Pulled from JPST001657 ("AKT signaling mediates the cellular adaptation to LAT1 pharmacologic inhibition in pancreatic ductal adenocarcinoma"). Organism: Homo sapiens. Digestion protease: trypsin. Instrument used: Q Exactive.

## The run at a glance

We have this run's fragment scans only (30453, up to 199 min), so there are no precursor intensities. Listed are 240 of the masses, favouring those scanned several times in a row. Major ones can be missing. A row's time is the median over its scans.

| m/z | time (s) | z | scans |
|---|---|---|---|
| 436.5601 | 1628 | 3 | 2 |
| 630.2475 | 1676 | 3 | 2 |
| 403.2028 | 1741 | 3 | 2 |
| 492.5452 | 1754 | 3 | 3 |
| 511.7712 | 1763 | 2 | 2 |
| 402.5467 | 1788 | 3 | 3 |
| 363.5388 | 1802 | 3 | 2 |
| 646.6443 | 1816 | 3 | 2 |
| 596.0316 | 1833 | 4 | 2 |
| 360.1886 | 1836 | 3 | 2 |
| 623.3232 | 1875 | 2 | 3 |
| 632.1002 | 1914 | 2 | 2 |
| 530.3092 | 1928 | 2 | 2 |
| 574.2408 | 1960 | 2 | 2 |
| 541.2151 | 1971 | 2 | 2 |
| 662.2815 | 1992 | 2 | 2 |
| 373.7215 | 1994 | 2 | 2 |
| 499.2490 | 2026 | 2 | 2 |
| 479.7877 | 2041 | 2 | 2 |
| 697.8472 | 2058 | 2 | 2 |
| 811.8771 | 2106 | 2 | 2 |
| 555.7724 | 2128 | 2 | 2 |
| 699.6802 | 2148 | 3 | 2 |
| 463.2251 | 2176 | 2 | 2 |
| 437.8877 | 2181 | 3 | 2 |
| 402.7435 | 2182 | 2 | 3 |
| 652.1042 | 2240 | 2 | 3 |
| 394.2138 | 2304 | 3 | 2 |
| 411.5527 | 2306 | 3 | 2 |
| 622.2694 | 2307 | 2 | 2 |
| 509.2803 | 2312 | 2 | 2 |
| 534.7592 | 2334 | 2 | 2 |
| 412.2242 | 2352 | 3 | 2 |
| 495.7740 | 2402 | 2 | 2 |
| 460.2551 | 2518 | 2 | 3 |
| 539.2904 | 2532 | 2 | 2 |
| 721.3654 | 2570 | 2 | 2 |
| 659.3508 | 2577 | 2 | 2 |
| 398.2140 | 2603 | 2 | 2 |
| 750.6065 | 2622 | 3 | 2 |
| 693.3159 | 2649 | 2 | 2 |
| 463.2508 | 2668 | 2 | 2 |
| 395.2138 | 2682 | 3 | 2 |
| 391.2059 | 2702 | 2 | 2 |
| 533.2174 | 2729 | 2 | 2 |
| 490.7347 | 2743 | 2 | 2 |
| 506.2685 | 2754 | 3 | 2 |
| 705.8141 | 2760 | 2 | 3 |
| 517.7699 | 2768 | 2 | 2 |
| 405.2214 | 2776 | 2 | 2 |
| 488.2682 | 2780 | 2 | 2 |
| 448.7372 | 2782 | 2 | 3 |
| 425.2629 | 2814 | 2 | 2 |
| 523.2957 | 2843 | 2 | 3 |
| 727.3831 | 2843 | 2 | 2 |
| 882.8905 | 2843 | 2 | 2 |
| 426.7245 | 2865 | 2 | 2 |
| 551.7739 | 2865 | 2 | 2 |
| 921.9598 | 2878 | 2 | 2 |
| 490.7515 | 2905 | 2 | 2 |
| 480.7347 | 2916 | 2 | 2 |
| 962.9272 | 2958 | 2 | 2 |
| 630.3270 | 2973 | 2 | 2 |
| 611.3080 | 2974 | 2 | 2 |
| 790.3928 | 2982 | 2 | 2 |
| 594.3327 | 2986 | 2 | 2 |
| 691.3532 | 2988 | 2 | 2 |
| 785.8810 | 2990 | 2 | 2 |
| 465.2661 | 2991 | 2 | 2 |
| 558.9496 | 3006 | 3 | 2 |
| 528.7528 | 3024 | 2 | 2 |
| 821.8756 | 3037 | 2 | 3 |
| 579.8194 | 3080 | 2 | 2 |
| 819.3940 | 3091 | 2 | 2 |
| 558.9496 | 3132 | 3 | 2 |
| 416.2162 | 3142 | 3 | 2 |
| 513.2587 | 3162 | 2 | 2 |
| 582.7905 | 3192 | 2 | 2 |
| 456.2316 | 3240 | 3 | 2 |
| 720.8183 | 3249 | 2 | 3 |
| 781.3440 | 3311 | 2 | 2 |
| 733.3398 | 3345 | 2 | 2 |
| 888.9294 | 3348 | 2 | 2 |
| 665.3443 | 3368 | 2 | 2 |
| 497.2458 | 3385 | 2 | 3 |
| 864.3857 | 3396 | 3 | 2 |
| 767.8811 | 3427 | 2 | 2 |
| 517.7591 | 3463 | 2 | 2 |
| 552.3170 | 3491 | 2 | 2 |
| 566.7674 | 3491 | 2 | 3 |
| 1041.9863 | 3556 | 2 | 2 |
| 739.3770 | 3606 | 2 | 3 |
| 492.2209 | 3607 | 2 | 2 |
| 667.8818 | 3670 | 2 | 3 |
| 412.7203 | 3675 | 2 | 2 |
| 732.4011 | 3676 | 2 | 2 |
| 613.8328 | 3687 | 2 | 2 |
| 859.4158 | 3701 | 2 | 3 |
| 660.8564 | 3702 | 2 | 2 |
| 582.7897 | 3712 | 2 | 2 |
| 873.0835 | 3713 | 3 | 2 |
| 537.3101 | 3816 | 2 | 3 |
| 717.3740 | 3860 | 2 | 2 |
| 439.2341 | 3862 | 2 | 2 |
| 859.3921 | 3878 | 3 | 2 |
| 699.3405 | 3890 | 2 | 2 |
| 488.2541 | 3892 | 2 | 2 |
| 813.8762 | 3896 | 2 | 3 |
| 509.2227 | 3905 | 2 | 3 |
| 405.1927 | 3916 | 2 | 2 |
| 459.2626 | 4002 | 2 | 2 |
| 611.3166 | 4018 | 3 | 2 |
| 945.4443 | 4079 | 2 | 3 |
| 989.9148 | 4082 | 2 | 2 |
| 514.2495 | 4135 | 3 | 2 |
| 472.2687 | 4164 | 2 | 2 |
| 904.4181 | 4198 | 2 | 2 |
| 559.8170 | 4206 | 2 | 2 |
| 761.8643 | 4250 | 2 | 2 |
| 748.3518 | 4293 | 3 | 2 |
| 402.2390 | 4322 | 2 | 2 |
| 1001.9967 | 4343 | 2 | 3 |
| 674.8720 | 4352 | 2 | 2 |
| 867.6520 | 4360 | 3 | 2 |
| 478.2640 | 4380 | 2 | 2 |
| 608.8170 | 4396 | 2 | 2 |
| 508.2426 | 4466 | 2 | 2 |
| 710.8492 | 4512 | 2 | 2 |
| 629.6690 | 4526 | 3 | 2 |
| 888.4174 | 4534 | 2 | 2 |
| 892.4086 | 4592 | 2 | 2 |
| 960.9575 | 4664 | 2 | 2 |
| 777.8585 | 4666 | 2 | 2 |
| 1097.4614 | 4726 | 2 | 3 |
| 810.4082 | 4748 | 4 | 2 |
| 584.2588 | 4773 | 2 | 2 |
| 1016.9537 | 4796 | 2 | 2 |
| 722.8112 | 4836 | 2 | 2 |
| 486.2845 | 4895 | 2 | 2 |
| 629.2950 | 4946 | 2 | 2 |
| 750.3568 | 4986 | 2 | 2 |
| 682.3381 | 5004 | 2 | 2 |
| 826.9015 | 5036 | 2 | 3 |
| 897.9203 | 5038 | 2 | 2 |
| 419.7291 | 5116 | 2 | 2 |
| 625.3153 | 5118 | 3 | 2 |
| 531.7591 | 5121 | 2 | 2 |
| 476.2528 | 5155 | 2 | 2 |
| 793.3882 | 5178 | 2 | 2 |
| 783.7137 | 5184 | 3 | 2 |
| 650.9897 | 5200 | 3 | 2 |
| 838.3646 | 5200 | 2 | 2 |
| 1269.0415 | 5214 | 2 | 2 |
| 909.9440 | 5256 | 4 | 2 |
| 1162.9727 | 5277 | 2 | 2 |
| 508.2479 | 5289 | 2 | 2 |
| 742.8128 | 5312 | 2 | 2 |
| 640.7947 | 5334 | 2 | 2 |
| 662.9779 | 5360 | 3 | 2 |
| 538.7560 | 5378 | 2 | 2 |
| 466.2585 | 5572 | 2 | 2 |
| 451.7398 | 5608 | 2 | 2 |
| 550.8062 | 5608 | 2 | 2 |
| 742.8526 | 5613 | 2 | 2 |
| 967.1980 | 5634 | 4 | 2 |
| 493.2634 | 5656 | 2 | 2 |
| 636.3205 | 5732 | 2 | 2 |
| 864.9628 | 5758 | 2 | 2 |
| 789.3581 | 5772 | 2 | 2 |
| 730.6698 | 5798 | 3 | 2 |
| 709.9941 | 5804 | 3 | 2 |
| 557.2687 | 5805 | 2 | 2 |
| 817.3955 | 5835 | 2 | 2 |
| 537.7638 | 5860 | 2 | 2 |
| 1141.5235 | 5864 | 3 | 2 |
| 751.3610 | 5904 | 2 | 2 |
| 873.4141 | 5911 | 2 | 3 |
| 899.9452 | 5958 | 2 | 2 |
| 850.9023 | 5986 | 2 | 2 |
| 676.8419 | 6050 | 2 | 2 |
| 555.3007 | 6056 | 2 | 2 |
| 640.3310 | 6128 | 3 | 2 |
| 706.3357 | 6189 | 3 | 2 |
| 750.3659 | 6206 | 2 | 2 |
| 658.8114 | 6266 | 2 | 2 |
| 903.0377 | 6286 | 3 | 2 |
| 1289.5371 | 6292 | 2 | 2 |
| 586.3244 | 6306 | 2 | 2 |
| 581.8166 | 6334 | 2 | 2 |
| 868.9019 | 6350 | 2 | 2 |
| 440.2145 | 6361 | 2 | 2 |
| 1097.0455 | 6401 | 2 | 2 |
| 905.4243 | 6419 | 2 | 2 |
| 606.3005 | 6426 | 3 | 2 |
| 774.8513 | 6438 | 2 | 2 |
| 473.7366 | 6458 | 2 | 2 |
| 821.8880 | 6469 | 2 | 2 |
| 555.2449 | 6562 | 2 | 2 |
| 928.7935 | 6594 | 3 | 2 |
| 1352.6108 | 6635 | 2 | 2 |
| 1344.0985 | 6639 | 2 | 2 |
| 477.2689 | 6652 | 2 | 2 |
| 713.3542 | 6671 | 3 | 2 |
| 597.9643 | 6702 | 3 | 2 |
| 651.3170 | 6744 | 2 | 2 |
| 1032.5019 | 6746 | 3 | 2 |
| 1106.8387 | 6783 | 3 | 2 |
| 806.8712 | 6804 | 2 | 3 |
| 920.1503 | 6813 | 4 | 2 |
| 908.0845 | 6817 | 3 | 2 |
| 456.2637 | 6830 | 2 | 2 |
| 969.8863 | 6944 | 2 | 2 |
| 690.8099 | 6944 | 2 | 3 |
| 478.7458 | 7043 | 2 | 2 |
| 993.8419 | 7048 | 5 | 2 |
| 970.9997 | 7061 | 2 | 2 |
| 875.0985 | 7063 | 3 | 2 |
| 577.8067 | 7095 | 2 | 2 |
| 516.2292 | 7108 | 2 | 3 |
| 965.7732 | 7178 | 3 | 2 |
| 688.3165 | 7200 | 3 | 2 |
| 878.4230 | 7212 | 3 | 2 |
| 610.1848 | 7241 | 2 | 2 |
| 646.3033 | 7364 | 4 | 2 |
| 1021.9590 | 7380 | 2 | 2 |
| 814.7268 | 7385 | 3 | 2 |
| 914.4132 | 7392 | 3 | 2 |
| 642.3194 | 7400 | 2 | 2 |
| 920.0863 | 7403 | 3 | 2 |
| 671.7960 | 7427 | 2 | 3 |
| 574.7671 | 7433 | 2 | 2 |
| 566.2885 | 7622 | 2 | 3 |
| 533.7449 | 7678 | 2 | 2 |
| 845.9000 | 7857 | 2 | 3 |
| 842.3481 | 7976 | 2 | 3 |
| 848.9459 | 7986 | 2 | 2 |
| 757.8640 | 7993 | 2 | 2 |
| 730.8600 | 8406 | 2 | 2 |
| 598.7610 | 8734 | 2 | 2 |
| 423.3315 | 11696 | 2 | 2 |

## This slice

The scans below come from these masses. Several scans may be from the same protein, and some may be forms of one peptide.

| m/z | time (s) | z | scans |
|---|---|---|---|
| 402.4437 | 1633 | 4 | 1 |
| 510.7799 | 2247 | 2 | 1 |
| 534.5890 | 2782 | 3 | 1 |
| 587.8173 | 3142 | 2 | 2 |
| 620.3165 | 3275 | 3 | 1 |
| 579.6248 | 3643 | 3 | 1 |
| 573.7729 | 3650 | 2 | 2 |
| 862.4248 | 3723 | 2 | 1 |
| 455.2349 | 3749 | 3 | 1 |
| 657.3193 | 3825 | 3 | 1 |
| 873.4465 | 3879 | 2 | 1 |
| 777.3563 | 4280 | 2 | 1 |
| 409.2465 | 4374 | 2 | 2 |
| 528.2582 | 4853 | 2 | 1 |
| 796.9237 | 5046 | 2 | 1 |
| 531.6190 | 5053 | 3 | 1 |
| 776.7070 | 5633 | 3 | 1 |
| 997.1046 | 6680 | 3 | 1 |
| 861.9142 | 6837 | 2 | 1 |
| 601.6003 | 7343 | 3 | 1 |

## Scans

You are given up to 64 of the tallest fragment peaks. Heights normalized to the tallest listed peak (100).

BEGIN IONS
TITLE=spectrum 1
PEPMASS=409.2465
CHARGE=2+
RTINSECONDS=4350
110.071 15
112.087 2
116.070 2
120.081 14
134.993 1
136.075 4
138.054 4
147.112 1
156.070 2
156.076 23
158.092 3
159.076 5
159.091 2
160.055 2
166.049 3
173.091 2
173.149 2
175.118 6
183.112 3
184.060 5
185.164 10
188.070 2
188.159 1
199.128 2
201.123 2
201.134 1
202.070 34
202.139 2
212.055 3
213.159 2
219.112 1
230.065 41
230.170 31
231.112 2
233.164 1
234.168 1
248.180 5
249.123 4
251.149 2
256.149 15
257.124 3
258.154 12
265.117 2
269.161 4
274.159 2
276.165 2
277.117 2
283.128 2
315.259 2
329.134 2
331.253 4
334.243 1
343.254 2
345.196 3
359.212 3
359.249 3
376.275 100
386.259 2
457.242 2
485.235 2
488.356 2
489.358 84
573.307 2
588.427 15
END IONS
Likeliest peptide: no reliable match

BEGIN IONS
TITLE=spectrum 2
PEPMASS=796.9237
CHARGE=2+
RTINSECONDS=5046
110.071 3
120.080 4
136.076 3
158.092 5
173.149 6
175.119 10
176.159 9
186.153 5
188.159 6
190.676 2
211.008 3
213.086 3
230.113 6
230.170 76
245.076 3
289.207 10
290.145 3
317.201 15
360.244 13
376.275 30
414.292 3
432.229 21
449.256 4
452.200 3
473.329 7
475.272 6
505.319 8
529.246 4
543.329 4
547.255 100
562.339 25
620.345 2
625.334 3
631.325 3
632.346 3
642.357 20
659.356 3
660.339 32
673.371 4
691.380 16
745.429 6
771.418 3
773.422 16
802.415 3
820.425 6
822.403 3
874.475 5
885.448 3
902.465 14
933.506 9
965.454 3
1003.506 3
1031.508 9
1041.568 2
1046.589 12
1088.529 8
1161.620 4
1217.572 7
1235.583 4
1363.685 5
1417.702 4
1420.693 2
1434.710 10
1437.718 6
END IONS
Likeliest peptide: [TMT6plex]-SDDILEEGEK[TMT6plex], very strong, 99%
From: tRNA (guanine(27)-N(2))-dimethyltransferase (TRMT1L, Q7Z2T5)
Annotation: 230.170: tag ion, 289.207: a1, 317.201: b1, 376.275: y1, 432.229: b2, 505.319: y2, 529.246: b3-H2O, 547.255: b3, 562.339: y3, 632.346: a4, 660.339: b4, 673.371: y4-H2O, 691.380: y4, 745.429: a5, 773.422: b5, 802.415: y5-H2O, 820.425: y5, 874.475: a6, 902.465: b6, 933.506: y6, 1003.506: a7, 1031.508: b7, 1046.589: y7, 1088.529: b8, 1161.620: y8, 1217.572: b9

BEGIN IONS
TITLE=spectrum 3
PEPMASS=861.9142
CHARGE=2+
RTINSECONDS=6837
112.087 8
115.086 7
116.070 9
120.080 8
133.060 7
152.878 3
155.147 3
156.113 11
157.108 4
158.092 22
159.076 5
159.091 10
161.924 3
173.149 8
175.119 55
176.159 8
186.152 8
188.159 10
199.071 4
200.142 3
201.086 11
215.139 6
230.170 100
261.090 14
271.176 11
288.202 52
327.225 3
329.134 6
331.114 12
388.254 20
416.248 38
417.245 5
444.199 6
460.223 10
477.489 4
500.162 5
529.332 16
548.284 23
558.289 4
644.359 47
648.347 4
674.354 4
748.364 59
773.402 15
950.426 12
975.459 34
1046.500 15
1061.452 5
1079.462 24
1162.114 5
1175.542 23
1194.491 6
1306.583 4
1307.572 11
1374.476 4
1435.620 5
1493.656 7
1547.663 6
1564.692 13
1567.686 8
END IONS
Likeliest peptide: [TMT6plex]-WLDESDAEMELR, very strong, 99%
From: Very-long-chain (3R)-3-hydroxyacyl-CoA dehydratase 3 (HACD3, Q9P035)
Annotation: 112.087: Imm-R-NH3, 157.108: y1-H2O, 158.092: y1-NH3, 159.091: Imm-W, 175.119: y1, 201.086: internal AE, 230.170: tag ion, 261.090: internal EM, 271.176: y2-NH3, 288.202: y2, 388.254: a1, 416.248: b1, 417.245: y3, 529.332: b2, 548.284: y4, 644.359: b3, 748.364: y6, 773.402: b4, 950.426: y8, 975.459: b6, 1046.500: b7, 1061.452: y9-H2O, 1079.462: y9, 1175.542: b8, 1194.491: y10, 1306.583: b9, 1307.572: y11, 1435.620: b10

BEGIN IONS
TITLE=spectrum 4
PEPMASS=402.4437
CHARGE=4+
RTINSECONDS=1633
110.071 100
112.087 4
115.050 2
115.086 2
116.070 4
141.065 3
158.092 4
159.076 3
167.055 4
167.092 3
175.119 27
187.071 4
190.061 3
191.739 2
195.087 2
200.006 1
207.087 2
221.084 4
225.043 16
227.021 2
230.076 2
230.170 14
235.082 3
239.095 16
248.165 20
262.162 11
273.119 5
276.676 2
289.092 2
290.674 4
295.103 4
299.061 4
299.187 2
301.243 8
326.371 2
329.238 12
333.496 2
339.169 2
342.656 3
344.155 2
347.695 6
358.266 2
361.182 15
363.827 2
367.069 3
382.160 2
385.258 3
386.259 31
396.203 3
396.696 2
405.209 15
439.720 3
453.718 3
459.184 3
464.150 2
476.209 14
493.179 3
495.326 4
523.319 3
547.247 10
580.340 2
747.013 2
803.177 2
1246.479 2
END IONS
Likeliest peptide: [TMT6plex]-VGHGNDNHADADR, very strong, 99%
From: Phosphatidylinositol-3-phosphate phosphatase MTMR1 (MTMR1, Q13613)
Annotation: 110.071: Imm-H, 112.087: Imm-R-NH3, 158.092: y1-NH3, 159.076: internal AD-CO, 167.092: internal GH-CO, 175.119: y1, 187.071: internal AD, 195.087: internal GH, 230.076: internal ND, 230.170: tag ion, 262.162: b3++, 273.119: y2-NH3, 290.674: b4++, 301.243: a1, 329.238: b1, 342.656: y6++, 344.155: y3-NH3, 347.695: b5++, 358.266: a2, 361.182: y3, 386.259: b2, 396.203: b6-H2O++, 396.696: b6-NH3++, 405.209: b6++, 453.718: b7-NH3++, 459.184: y4-NH3, 476.209: y4, 495.326: a3, 523.319: b3, 547.247: y5, 580.340: b4

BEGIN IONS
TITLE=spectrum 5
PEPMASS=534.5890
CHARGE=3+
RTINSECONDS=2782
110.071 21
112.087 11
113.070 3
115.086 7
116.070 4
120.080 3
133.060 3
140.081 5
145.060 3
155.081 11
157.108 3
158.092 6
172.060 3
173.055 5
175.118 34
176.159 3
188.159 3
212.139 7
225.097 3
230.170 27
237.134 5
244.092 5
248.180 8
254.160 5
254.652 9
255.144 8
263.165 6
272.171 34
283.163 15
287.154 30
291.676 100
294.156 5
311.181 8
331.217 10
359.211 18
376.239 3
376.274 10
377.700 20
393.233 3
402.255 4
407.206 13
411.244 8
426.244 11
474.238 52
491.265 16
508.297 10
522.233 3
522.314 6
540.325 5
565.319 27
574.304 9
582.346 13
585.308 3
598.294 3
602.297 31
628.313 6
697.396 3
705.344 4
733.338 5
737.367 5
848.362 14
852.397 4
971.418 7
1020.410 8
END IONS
Likeliest peptide: [TMT6plex]-EDQMDGDGPRPR, very strong, 99%
From: Surfeit locus protein 2 (SURF2, Q15527)
Annotation: 112.087: Imm-R-NH3, 145.060: internal DG-CO, 155.081: internal GP, 157.108: y1-H2O, 158.092: y1-NH3, 173.055: internal DG, 175.118: y1, 230.170: tag ion, 244.092: internal DQ, 254.160: y2-H2O, 254.652: y4-NH3++, 255.144: y2-NH3, 263.165: y4++, 272.171: y2, 283.163: y5-NH3++, 291.676: y5++, 311.181: internal GPR, 331.217: a1, 359.211: b1, 377.700: y7++, 411.244: y3-NH3, 474.238: b2, 508.297: y4-NH3, 565.319: y5-NH3, 574.304: a3, 582.346: y5, 602.297: b3, 705.344: a4, 733.338: b4, 737.367: y7-NH3, 848.362: b5, 852.397: y8-NH3, 1020.410: b7

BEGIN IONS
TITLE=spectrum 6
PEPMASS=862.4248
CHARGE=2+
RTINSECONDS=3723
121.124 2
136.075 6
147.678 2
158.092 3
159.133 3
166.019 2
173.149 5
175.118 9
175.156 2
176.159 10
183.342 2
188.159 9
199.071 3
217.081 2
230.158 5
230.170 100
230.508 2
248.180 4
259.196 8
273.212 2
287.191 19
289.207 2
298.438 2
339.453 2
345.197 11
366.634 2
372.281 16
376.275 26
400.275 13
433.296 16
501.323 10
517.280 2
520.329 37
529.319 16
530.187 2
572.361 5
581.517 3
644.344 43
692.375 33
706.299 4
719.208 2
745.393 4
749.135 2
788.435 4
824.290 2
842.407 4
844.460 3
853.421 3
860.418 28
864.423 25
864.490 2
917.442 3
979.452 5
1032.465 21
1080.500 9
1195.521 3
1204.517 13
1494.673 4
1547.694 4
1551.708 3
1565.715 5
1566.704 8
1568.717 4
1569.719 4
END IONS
Likeliest peptide: [TMT6plex]-GLEDTDGDGDSGK[TMT6plex], very strong, 99%
From: ATP-dependent RNA helicase DDX51 (DDX51, Q8N8A6)
Annotation: 199.071: internal DT-H2O, 217.081: internal DT, 230.170: tag ion, 259.196: a1, 287.191: b1, 372.281: a2, 376.275: y1, 400.275: b2, 433.296: y2, 501.323: a3, 520.329: y3, 529.319: b3, 644.344: b4, 692.375: y5, 745.393: b5, 842.407: b6-H2O, 853.421: p-H2O++, 860.418: b6, 864.423: y7, 917.442: b7, 979.452: y8, 1032.465: b8, 1080.500: y9, 1195.521: y10, 1204.517: b10

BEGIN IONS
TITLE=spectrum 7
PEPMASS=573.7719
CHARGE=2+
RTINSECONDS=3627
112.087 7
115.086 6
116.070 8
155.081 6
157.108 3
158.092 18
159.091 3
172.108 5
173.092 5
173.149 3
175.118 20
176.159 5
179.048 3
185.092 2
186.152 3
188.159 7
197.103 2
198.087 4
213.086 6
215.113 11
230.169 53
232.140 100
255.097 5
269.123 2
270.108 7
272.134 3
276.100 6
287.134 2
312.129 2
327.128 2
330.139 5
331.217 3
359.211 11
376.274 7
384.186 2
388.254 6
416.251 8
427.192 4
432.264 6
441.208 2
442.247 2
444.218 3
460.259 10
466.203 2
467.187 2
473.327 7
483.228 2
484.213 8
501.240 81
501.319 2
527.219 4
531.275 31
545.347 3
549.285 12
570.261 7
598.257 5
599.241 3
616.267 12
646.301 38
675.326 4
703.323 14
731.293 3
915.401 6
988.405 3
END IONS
Likeliest peptide: [TMT6plex]-WDN[Deamidated]GPDGR, very strong, 99%
From: Tubulin--tyrosine ligase-like protein 12 (TTLL12, Q14166)
Annotation: 112.087: Imm-R-NH3, 155.081: internal GP, 157.108: y1-H2O, 158.092: y1-NH3, 159.091: Imm-W, 175.118: y1, 185.092: internal PD-CO, 213.086: internal PD, 215.113: y2-NH3, 230.169: tag ion, 232.140: y2, 270.108: internal N[Deamidated]GP, 327.128: internal GPDG, 330.139: y3-NH3, 388.254: a1, 416.251: b1, 427.192: y4-NH3, 444.218: y4, 483.228: y5-H2O, 484.213: y5-NH3, 501.240: y5, 531.275: b2, 598.257: y6-H2O, 599.241: y6-NH3, 616.267: y6, 646.301: b3, 675.326: a4, 703.323: b4, 731.293: y7, 915.401: b6

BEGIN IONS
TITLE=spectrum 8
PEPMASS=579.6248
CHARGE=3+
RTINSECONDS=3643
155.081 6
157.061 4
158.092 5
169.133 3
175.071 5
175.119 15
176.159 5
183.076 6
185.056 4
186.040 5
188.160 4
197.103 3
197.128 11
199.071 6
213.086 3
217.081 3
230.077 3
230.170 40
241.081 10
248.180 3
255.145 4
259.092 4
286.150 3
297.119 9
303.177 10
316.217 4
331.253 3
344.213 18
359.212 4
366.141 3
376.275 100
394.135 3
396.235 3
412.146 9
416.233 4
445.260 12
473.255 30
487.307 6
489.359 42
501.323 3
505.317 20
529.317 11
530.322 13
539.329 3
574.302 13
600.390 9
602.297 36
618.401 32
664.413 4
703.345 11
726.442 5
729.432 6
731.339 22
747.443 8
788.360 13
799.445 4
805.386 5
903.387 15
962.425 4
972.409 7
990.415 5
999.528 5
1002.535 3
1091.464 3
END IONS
Likeliest peptide: [TMT6plex]-NEEEGN[Deamidated]SEEIK[TMT6plex], very strong, 99%
From: CAAX prenyl protease 1 homolog (ZMPSTE24, O75844)
Annotation: 199.071: internal SE-H2O, 217.081: internal SE, 230.170: tag ion, 241.081: internal EE-H2O, 259.092: internal EE, 316.217: a1, 344.213: b1, 376.275: y1, 445.260: a2, 473.255: b2, 489.359: y2, 574.302: a3, 600.390: y3-H2O, 602.297: b3, 618.401: y3, 703.345: a4, 729.432: y4-H2O, 731.339: b4, 747.443: y4, 788.360: b5, 903.387: b6, 962.425: a7, 972.409: b7-H2O, 990.415: b7

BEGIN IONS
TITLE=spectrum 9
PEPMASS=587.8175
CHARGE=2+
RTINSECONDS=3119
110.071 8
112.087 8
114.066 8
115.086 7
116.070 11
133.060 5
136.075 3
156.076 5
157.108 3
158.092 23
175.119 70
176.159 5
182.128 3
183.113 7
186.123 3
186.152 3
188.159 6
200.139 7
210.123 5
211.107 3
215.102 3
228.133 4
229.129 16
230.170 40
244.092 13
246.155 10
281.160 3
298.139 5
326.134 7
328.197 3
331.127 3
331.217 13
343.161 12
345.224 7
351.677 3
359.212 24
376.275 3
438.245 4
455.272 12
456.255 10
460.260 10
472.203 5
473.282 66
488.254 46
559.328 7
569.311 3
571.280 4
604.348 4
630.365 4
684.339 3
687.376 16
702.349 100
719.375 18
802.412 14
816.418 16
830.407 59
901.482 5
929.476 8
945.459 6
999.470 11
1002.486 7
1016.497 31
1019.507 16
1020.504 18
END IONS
Likeliest peptide: [TMT6plex]-EEVDQVAR, very strong, 99%
From: Protein SCO1 homolog, mitochondrial (SCO1, O75880)
Annotation: 112.087: Imm-R-NH3, 157.108: y1-H2O, 158.092: y1-NH3, 175.119: y1, 200.139: internal QV-CO, 215.102: internal VD, 228.133: internal QV, 229.129: y2-NH3, 230.170: tag ion, 244.092: internal DQ, 246.155: y2, 328.197: y3-NH3, 331.217: a1, 343.161: internal VDQ, 345.224: y3, 359.212: b1, 455.272: y4-H2O, 456.255: y4-NH3, 460.260: a2, 472.203: internal EVDQ, 473.282: y4, 488.254: b2, 559.328: a3, 569.311: b3-H2O, 571.280: y5-NH3, 684.339: b4-H2O, 687.376: y6, 702.349: b4, 802.412: a5, 816.418: y7, 830.407: b5, 901.482: a6, 929.476: b6

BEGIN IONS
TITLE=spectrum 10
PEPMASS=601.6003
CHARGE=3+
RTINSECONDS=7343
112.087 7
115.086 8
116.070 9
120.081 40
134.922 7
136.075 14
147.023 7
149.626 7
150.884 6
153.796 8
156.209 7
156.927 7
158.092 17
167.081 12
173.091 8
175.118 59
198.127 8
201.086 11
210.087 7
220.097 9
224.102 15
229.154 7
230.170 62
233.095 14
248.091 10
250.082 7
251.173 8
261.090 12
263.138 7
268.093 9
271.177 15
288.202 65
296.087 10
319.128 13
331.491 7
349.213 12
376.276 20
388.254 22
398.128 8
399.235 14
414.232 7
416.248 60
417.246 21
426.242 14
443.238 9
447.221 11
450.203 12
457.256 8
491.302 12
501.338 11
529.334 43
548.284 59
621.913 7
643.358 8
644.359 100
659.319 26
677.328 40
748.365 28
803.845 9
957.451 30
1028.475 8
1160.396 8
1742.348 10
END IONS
Against scan 3, this peptide measures about 79.97 Da heavier. Shared peaks include scan 3's b1, b2, b3, y1, y2, y3, y4 and y6.
Likeliest peptide: [TMT6plex]-WLDES[Phospho]DAEMELR, very strong, 99%
From: Very-long-chain (3R)-3-hydroxyacyl-CoA dehydratase 3 (HACD3, Q9P035)
Annotation: 112.087: Imm-R-NH3, 158.092: y1-NH3, 173.091: internal AE-CO, 175.118: y1, 201.086: internal AE, 230.170: tag ion, 233.095: internal EM-CO, 261.090: internal EM, 271.177: y2-NH3, 288.202: y2, 388.254: a1, 399.235: y3-H2O, 416.248: b1, 417.246: y3, 501.338: a2, 529.334: b2, 548.284: y4, 644.359: b3, 659.319: y5-H2O, 677.328: y5, 748.365: y6, 957.451: b6-H3PO4

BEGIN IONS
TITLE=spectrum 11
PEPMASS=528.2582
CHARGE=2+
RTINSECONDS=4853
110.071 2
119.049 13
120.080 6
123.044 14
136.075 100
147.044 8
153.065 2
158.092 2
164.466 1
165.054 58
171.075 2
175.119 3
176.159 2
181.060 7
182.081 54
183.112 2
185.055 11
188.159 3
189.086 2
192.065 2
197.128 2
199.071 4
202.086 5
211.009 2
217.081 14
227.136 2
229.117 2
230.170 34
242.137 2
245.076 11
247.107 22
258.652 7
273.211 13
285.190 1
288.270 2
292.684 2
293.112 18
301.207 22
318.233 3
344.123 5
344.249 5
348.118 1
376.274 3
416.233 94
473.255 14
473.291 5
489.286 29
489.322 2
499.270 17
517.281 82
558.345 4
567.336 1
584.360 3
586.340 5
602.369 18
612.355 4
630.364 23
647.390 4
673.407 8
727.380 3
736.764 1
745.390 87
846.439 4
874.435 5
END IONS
Likeliest peptide: [TMT6plex]-ADTLDEY, very strong, 99%
From: U6 snRNA-associated Sm-like protein LSm1 (LSM1, O15116)
Annotation: 136.075: Imm-Y, 182.081: y1, 189.086: internal DT-CO, 199.071: internal DT-H2O, 217.081: internal DT, 229.117: internal LD, 230.170: tag ion, 245.076: internal DE, 273.211: a1, 293.112: y2-H2O, 301.207: b1, 416.233: b2, 489.286: a3, 499.270: b3-H2O, 517.281: b3, 602.369: a4, 612.355: b4-H2O, 630.364: b4, 727.380: b5-H2O, 745.390: b5, 846.439: a6, 874.435: b6

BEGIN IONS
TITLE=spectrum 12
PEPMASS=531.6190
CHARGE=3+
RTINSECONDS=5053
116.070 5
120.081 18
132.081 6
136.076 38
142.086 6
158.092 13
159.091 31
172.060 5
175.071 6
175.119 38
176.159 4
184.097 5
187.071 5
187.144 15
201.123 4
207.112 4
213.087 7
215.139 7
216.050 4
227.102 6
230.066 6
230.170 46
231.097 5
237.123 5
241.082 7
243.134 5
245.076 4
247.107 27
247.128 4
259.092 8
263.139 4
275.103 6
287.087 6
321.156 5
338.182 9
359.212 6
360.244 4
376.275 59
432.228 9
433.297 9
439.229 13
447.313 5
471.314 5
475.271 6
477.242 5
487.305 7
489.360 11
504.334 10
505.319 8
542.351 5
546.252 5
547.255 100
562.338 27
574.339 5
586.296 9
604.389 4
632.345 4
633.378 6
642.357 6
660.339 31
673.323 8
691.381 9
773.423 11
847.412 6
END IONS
The same neutral mass as scan 2, in a different charge state and at about the same time. Recurring here: that scan's b2, b3, b4, b5, y1, y2, y3 and y4.
Likeliest peptide: [TMT6plex]-SDDILEEGEK[TMT6plex], very strong, 99%
From: tRNA (guanine(27)-N(2))-dimethyltransferase (TRMT1L, Q7Z2T5)
Annotation: 230.170: tag ion, 376.275: y1, 432.228: b2, 487.305: y2-H2O, 505.319: y2, 547.255: b3, 562.338: y3, 632.345: a4, 660.339: b4, 691.381: y4, 773.423: b5

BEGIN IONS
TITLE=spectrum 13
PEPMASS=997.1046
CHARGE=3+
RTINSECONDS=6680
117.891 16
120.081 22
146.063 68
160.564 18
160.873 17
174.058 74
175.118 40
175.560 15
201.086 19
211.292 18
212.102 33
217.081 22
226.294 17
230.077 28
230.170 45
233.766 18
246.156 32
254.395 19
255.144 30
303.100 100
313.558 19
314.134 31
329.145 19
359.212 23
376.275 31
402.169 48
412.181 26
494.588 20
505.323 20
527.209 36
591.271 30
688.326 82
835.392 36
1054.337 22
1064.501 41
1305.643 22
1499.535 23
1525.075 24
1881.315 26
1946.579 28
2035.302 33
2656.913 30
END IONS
Likeliest peptide: [Acetyl]-MEVGGDTAAPAPGGAEDLEDTQFPSEEAR, strong, 90%
From: Vacuolar fusion protein MON1 homolog B (MON1B, Q7L1V2)
Annotation: 120.081: Imm-F, 146.063: a1, 174.058: b1, 175.118: y1, 201.086: internal AE, 212.102: internal PGG, 217.081: internal DT, 230.077: internal GGD, 246.156: y2, 303.100: b2, 314.134: internal PSE, 329.145: internal VGGD, 402.169: b3, 412.181: internal PGGAE, 527.209: internal PGGAED, 591.271: y5, 688.326: y6, 835.392: y7, 1064.501: y9

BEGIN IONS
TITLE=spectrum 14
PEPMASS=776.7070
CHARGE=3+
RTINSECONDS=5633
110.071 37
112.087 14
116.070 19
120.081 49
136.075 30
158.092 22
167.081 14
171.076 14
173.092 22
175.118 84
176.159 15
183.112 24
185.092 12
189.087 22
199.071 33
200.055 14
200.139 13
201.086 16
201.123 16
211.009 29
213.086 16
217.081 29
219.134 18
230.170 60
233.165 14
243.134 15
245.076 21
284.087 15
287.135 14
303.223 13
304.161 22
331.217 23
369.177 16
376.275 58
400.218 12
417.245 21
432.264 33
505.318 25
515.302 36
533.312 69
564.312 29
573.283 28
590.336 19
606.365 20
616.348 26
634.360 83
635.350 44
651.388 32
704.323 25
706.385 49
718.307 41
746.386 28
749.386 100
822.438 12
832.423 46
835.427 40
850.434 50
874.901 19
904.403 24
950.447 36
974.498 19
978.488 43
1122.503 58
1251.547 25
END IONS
Likeliest peptide: [TMT6plex]-TTTTN[Deamidated]TQVEGDDEAAFLER, very strong, 99%
From: Caldesmon (CALD1, Q05682)
Annotation: 112.087: Imm-R-NH3, 120.081: Imm-F, 158.092: y1-NH3, 173.092: internal EA-CO, 175.118: y1, 189.087: internal TN[Deamidated]-CO, 199.071: internal TN[Deamidated]-H2O, 201.086: internal EA, 217.081: internal TN[Deamidated], 230.170: tag ion, 243.134: internal LE, 245.076: internal DE, 287.135: y2-NH3, 303.223: a1, 304.161: y2, 331.217: b1, 400.218: y3-NH3, 417.245: y3, 432.264: b2, 505.318: a3, 515.302: b3-H2O, 533.312: b3, 564.312: y4, 606.365: a4, 616.348: b4-H2O, 634.360: b4, 635.350: y5, 706.385: y6, 749.386: b5, 822.438: a6, 832.423: b6-H2O, 835.427: y7, 850.434: b6, 950.447: y8, 978.488: b7, 1122.503: y10, 1251.547: y11

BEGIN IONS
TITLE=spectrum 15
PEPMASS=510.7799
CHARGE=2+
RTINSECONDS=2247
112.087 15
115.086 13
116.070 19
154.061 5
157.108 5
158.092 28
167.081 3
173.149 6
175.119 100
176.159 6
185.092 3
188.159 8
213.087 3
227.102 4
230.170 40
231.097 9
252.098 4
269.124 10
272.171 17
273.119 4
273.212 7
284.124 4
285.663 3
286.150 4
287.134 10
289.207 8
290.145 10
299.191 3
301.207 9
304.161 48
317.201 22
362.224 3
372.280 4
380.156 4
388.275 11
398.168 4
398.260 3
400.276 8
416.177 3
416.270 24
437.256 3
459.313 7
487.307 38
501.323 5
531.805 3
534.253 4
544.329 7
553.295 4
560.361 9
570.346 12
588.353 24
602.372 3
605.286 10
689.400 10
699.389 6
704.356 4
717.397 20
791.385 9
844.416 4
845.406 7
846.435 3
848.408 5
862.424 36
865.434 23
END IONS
Likeliest peptide: [TMT6plex]-SVATEER, very strong, 99%
From: BAG family molecular chaperone regulator 3 (BAG3, O95817)
Annotation: 112.087: Imm-R-NH3, 157.108: y1-H2O, 158.092: y1-NH3, 175.119: y1, 213.087: internal TE-H2O, 230.170: tag ion, 231.097: internal TE, 286.150: y2-H2O, 287.134: y2-NH3, 289.207: a1, 304.161: y2, 317.201: b1, 388.275: a2, 398.260: b2-H2O, 416.177: y3-NH3, 416.270: b2, 459.313: a3, 487.307: b3, 534.253: y4, 560.361: a4, 570.346: b4-H2O, 588.353: b4, 605.286: y5, 689.400: a5, 699.389: b5-H2O, 704.356: y6, 717.397: b5, 846.435: b6

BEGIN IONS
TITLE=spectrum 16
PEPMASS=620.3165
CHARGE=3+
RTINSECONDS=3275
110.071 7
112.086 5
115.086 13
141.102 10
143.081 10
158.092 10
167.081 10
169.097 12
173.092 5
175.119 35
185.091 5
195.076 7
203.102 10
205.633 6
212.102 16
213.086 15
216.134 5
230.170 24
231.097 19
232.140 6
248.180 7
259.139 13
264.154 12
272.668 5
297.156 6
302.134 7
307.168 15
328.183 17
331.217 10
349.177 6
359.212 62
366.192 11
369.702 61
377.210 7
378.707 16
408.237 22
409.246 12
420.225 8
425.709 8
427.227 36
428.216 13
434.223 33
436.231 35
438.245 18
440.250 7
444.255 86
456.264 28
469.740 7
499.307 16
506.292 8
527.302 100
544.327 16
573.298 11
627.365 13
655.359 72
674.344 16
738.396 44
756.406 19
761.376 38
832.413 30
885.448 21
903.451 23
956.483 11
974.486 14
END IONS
Likeliest peptide: [TMT6plex]-EPAQTEAAASTEPATR, very strong, 99%
From: ATP-dependent RNA helicase DDX51 (DDX51, Q8N8A6)
Annotation: 112.086: Imm-R-NH3, 115.086: internal AA-CO, 141.102: internal PA-CO, 143.081: internal AA, 158.092: y1-NH3, 169.097: internal PA, 173.092: internal AT, 175.119: y1, 203.102: internal TE-CO, 213.086: internal TE-H2O, 230.170: tag ion, 231.097: internal TE, 259.139: y2-NH3, 297.156: internal PAQ, 302.134: internal TEA, 331.217: a1, 359.212: b1, 427.227: y4-NH3, 444.255: y4, 456.264: b2, 499.307: a3, 527.302: b3, 573.298: y5, 627.365: a4, 655.359: b4, 674.344: y6, 738.396: b5-H2O, 756.406: b5, 761.376: y7, 832.413: y8, 885.448: b6, 903.451: y9, 956.483: b7, 974.486: y10

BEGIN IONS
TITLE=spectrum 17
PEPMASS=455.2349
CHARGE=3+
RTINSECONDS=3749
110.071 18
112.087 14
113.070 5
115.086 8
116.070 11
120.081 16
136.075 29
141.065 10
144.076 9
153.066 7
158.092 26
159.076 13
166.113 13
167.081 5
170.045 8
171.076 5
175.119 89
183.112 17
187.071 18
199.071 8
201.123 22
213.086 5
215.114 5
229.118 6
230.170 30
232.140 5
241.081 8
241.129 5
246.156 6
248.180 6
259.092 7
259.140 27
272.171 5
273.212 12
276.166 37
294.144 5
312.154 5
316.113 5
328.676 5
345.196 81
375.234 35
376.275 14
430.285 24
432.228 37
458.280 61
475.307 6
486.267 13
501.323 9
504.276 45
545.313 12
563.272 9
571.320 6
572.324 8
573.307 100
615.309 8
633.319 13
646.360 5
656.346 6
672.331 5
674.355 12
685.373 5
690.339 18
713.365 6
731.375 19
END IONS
Likeliest peptide: [TMT6plex]-DLDTGEEVTR, very strong, 99%
From: Tubulin--tyrosine ligase-like protein 12 (TTLL12, Q14166)
Annotation: 112.087: Imm-R-NH3, 141.065: internal TG-H2O, 158.092: y1-NH3, 159.076: internal TG, 175.119: y1, 183.112: internal VT-H2O, 187.071: internal GE, 201.123: internal VT, 229.118: internal LD, 230.170: tag ion, 241.081: internal EE-H2O, 259.092: internal EE, 259.140: y2-NH3, 276.166: y2, 316.113: internal GEE, 345.196: b1, 375.234: y3, 430.285: a2, 458.280: b2, 486.267: y4-H2O, 504.276: y4, 545.313: a3, 573.307: b3, 615.309: y5-H2O, 633.319: y5, 646.360: a4, 656.346: b4-H2O, 672.331: y6-H2O, 674.355: b4, 690.339: y6, 713.365: b5-H2O, 731.375: b5

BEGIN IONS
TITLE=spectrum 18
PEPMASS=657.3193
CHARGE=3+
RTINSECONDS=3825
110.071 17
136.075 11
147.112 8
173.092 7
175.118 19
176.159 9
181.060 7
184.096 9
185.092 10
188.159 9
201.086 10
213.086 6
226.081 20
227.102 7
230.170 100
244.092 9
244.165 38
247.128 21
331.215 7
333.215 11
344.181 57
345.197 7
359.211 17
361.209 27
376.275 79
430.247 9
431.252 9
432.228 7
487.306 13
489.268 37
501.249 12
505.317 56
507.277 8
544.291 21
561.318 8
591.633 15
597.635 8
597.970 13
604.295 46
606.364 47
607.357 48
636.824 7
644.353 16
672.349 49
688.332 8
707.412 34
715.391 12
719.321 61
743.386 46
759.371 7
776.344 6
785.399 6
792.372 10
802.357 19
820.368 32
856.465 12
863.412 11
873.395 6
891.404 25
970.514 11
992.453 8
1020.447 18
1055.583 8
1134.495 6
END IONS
Likeliest peptide: [TMT6plex]-MQN[Deamidated]DTAENETTEK[TMT6plex], very strong, 99%
From: Caldesmon (CALD1, Q05682)
Annotation: 230.170: tag ion, 333.215: a1, 361.209: b1, 376.275: y1, 487.306: y2-H2O, 489.268: b2, 505.317: y2, 604.295: b3, 606.364: y3, 707.412: y4, 719.321: b4, 792.372: a5, 802.357: b5-H2O, 820.368: b5, 863.412: a6, 873.395: b6-H2O, 891.404: b6, 992.453: a7, 1020.447: b7, 1134.495: b8

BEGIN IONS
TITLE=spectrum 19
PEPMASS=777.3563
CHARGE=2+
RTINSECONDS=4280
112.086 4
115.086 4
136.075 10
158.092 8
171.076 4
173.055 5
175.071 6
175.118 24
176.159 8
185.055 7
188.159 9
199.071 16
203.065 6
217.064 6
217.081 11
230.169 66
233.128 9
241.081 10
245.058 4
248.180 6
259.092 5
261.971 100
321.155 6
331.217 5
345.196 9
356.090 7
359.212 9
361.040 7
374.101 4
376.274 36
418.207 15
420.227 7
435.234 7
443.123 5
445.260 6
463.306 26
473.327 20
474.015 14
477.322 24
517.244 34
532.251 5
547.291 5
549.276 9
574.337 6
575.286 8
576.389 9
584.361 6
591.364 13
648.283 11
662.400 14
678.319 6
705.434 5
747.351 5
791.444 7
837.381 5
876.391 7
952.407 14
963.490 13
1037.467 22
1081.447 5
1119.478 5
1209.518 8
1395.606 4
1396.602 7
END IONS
Likeliest peptide: [TMT6plex]-DGN[Deamidated]MVEENPYR, very strong, 98%
From: tRNA (guanine(27)-N(2))-dimethyltransferase (TRMT1L, Q7Z2T5)
Annotation: 112.086: Imm-R-NH3, 136.075: Imm-Y, 158.092: y1-NH3, 175.118: y1, 230.169: tag ion, 321.155: y2-NH3, 345.196: b1, 418.207: y3-NH3, 435.234: y3, 517.244: b3, 532.251: y4-NH3, 549.276: y4, 648.283: b4, 678.319: y5, 747.351: b5, 876.391: b6, 1037.467: y8, 1119.478: b8, 1209.518: y10

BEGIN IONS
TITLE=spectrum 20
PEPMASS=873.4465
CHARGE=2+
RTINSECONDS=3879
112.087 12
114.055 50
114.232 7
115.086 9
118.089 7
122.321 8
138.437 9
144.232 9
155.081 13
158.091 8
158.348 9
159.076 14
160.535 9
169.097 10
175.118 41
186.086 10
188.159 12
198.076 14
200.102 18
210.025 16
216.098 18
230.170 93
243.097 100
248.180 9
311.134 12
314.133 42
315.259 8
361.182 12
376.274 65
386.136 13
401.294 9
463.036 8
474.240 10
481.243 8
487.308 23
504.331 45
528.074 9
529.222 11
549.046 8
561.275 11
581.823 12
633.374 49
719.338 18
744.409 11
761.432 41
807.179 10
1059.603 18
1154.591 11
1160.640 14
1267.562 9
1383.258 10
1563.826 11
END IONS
Likeliest peptide: [Acetyl]-AEAQSGTGQLQEQK[TMT6plex], very strong, 99%
From: AP-4 complex accessory subunit RUSC1 (RUSC1, Q9BVN2)
Annotation: 114.055: b1, 158.091: internal GQ-CO, 159.076: internal GT, 186.086: internal GQ, 200.102: internal AQ, 216.098: internal QS, 230.170: tag ion, 243.097: b2, 314.133: b3, 376.274: y1, 487.308: y2-NH3, 504.331: y2, 529.222: b5, 633.374: y3, 744.409: y4-NH3, 761.432: y4, 1059.603: y7, 1160.640: y8

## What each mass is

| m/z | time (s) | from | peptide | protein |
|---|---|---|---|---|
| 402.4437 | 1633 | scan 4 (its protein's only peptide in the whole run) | [TMT6plex]-VGHGNDNHADADR | MTMR1 (rests on one peptide) |
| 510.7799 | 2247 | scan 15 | [TMT6plex]-SVATEER | BAG3 |
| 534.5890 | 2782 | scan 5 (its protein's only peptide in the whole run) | [TMT6plex]-EDQMDGDGPRPR | SURF2 (rests on one peptide) |
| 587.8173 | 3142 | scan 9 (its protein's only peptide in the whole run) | [TMT6plex]-EEVDQVAR | SCO1 (rests on one peptide) |
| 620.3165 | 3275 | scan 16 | [TMT6plex]-EPAQTEAAASTEPATR | DDX51 |
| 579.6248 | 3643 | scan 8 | [TMT6plex]-NEEEGN[Deamidated]SEEIK[TMT6plex] | ZMPSTE24 |
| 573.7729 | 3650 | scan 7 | [TMT6plex]-WDN[Deamidated]GPDGR | TTLL12 |
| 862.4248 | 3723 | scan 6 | [TMT6plex]-GLEDTDGDGDSGK[TMT6plex] | DDX51 |
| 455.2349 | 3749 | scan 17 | [TMT6plex]-DLDTGEEVTR | TTLL12 |
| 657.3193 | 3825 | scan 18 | [TMT6plex]-MQN[Deamidated]DTAENETTEK[TMT6plex] | CALD1 |
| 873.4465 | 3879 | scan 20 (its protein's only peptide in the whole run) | [Acetyl]-AEAQSGTGQLQEQK[TMT6plex] | RUSC1 (rests on one peptide) |
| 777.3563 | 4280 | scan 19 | [TMT6plex]-DGN[Deamidated]MVEENPYR | TRMT1L |
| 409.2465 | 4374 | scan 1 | unlabelled | - |
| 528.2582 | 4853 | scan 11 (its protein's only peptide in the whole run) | [TMT6plex]-ADTLDEY | LSM1 (rests on one peptide) |
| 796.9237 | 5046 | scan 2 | [TMT6plex]-SDDILEEGEK[TMT6plex] | TRMT1L |
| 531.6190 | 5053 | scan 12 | [TMT6plex]-SDDILEEGEK[TMT6plex] | TRMT1L |
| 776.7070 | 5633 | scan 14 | [TMT6plex]-TTTTN[Deamidated]TQVEGDDEAAFLER | CALD1 |
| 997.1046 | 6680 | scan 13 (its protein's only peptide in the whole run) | [Acetyl]-MEVGGDTAAPAPGGAEDLEDTQFPSEEAR | MON1B (rests on one peptide) |
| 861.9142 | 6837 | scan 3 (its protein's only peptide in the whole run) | [TMT6plex]-WLDESDAEMELR | HACD3 (rests on one peptide) |
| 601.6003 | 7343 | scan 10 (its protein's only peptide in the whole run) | [TMT6plex]-WLDES[Phospho]DAEMELR | HACD3 (rests on one peptide) |

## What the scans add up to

- Scans 2, 12 and 19: 2 peptides of tRNA (guanine(27)-N(2))-dimethyltransferase (TRMT1L, Q7Z2T5). These scans cover residues 337-346 and 499-509 of its 733 residues.
- Scans 6 and 16: 2 peptides of ATP-dependent RNA helicase DDX51 (DDX51, Q8N8A6). These scans cover residues 50-65 and 460-472 of its 666 residues.
- Scans 7 and 17: 2 peptides of Tubulin--tyrosine ligase-like protein 12 (TTLL12, Q14166). These scans cover residues 231-240 and 589-596 of its 644 residues.
- Scans 14 and 18: 2 peptides of Caldesmon (CALD1, Q05682). These scans cover residues 81-99 and 137-149 of its 793 residues.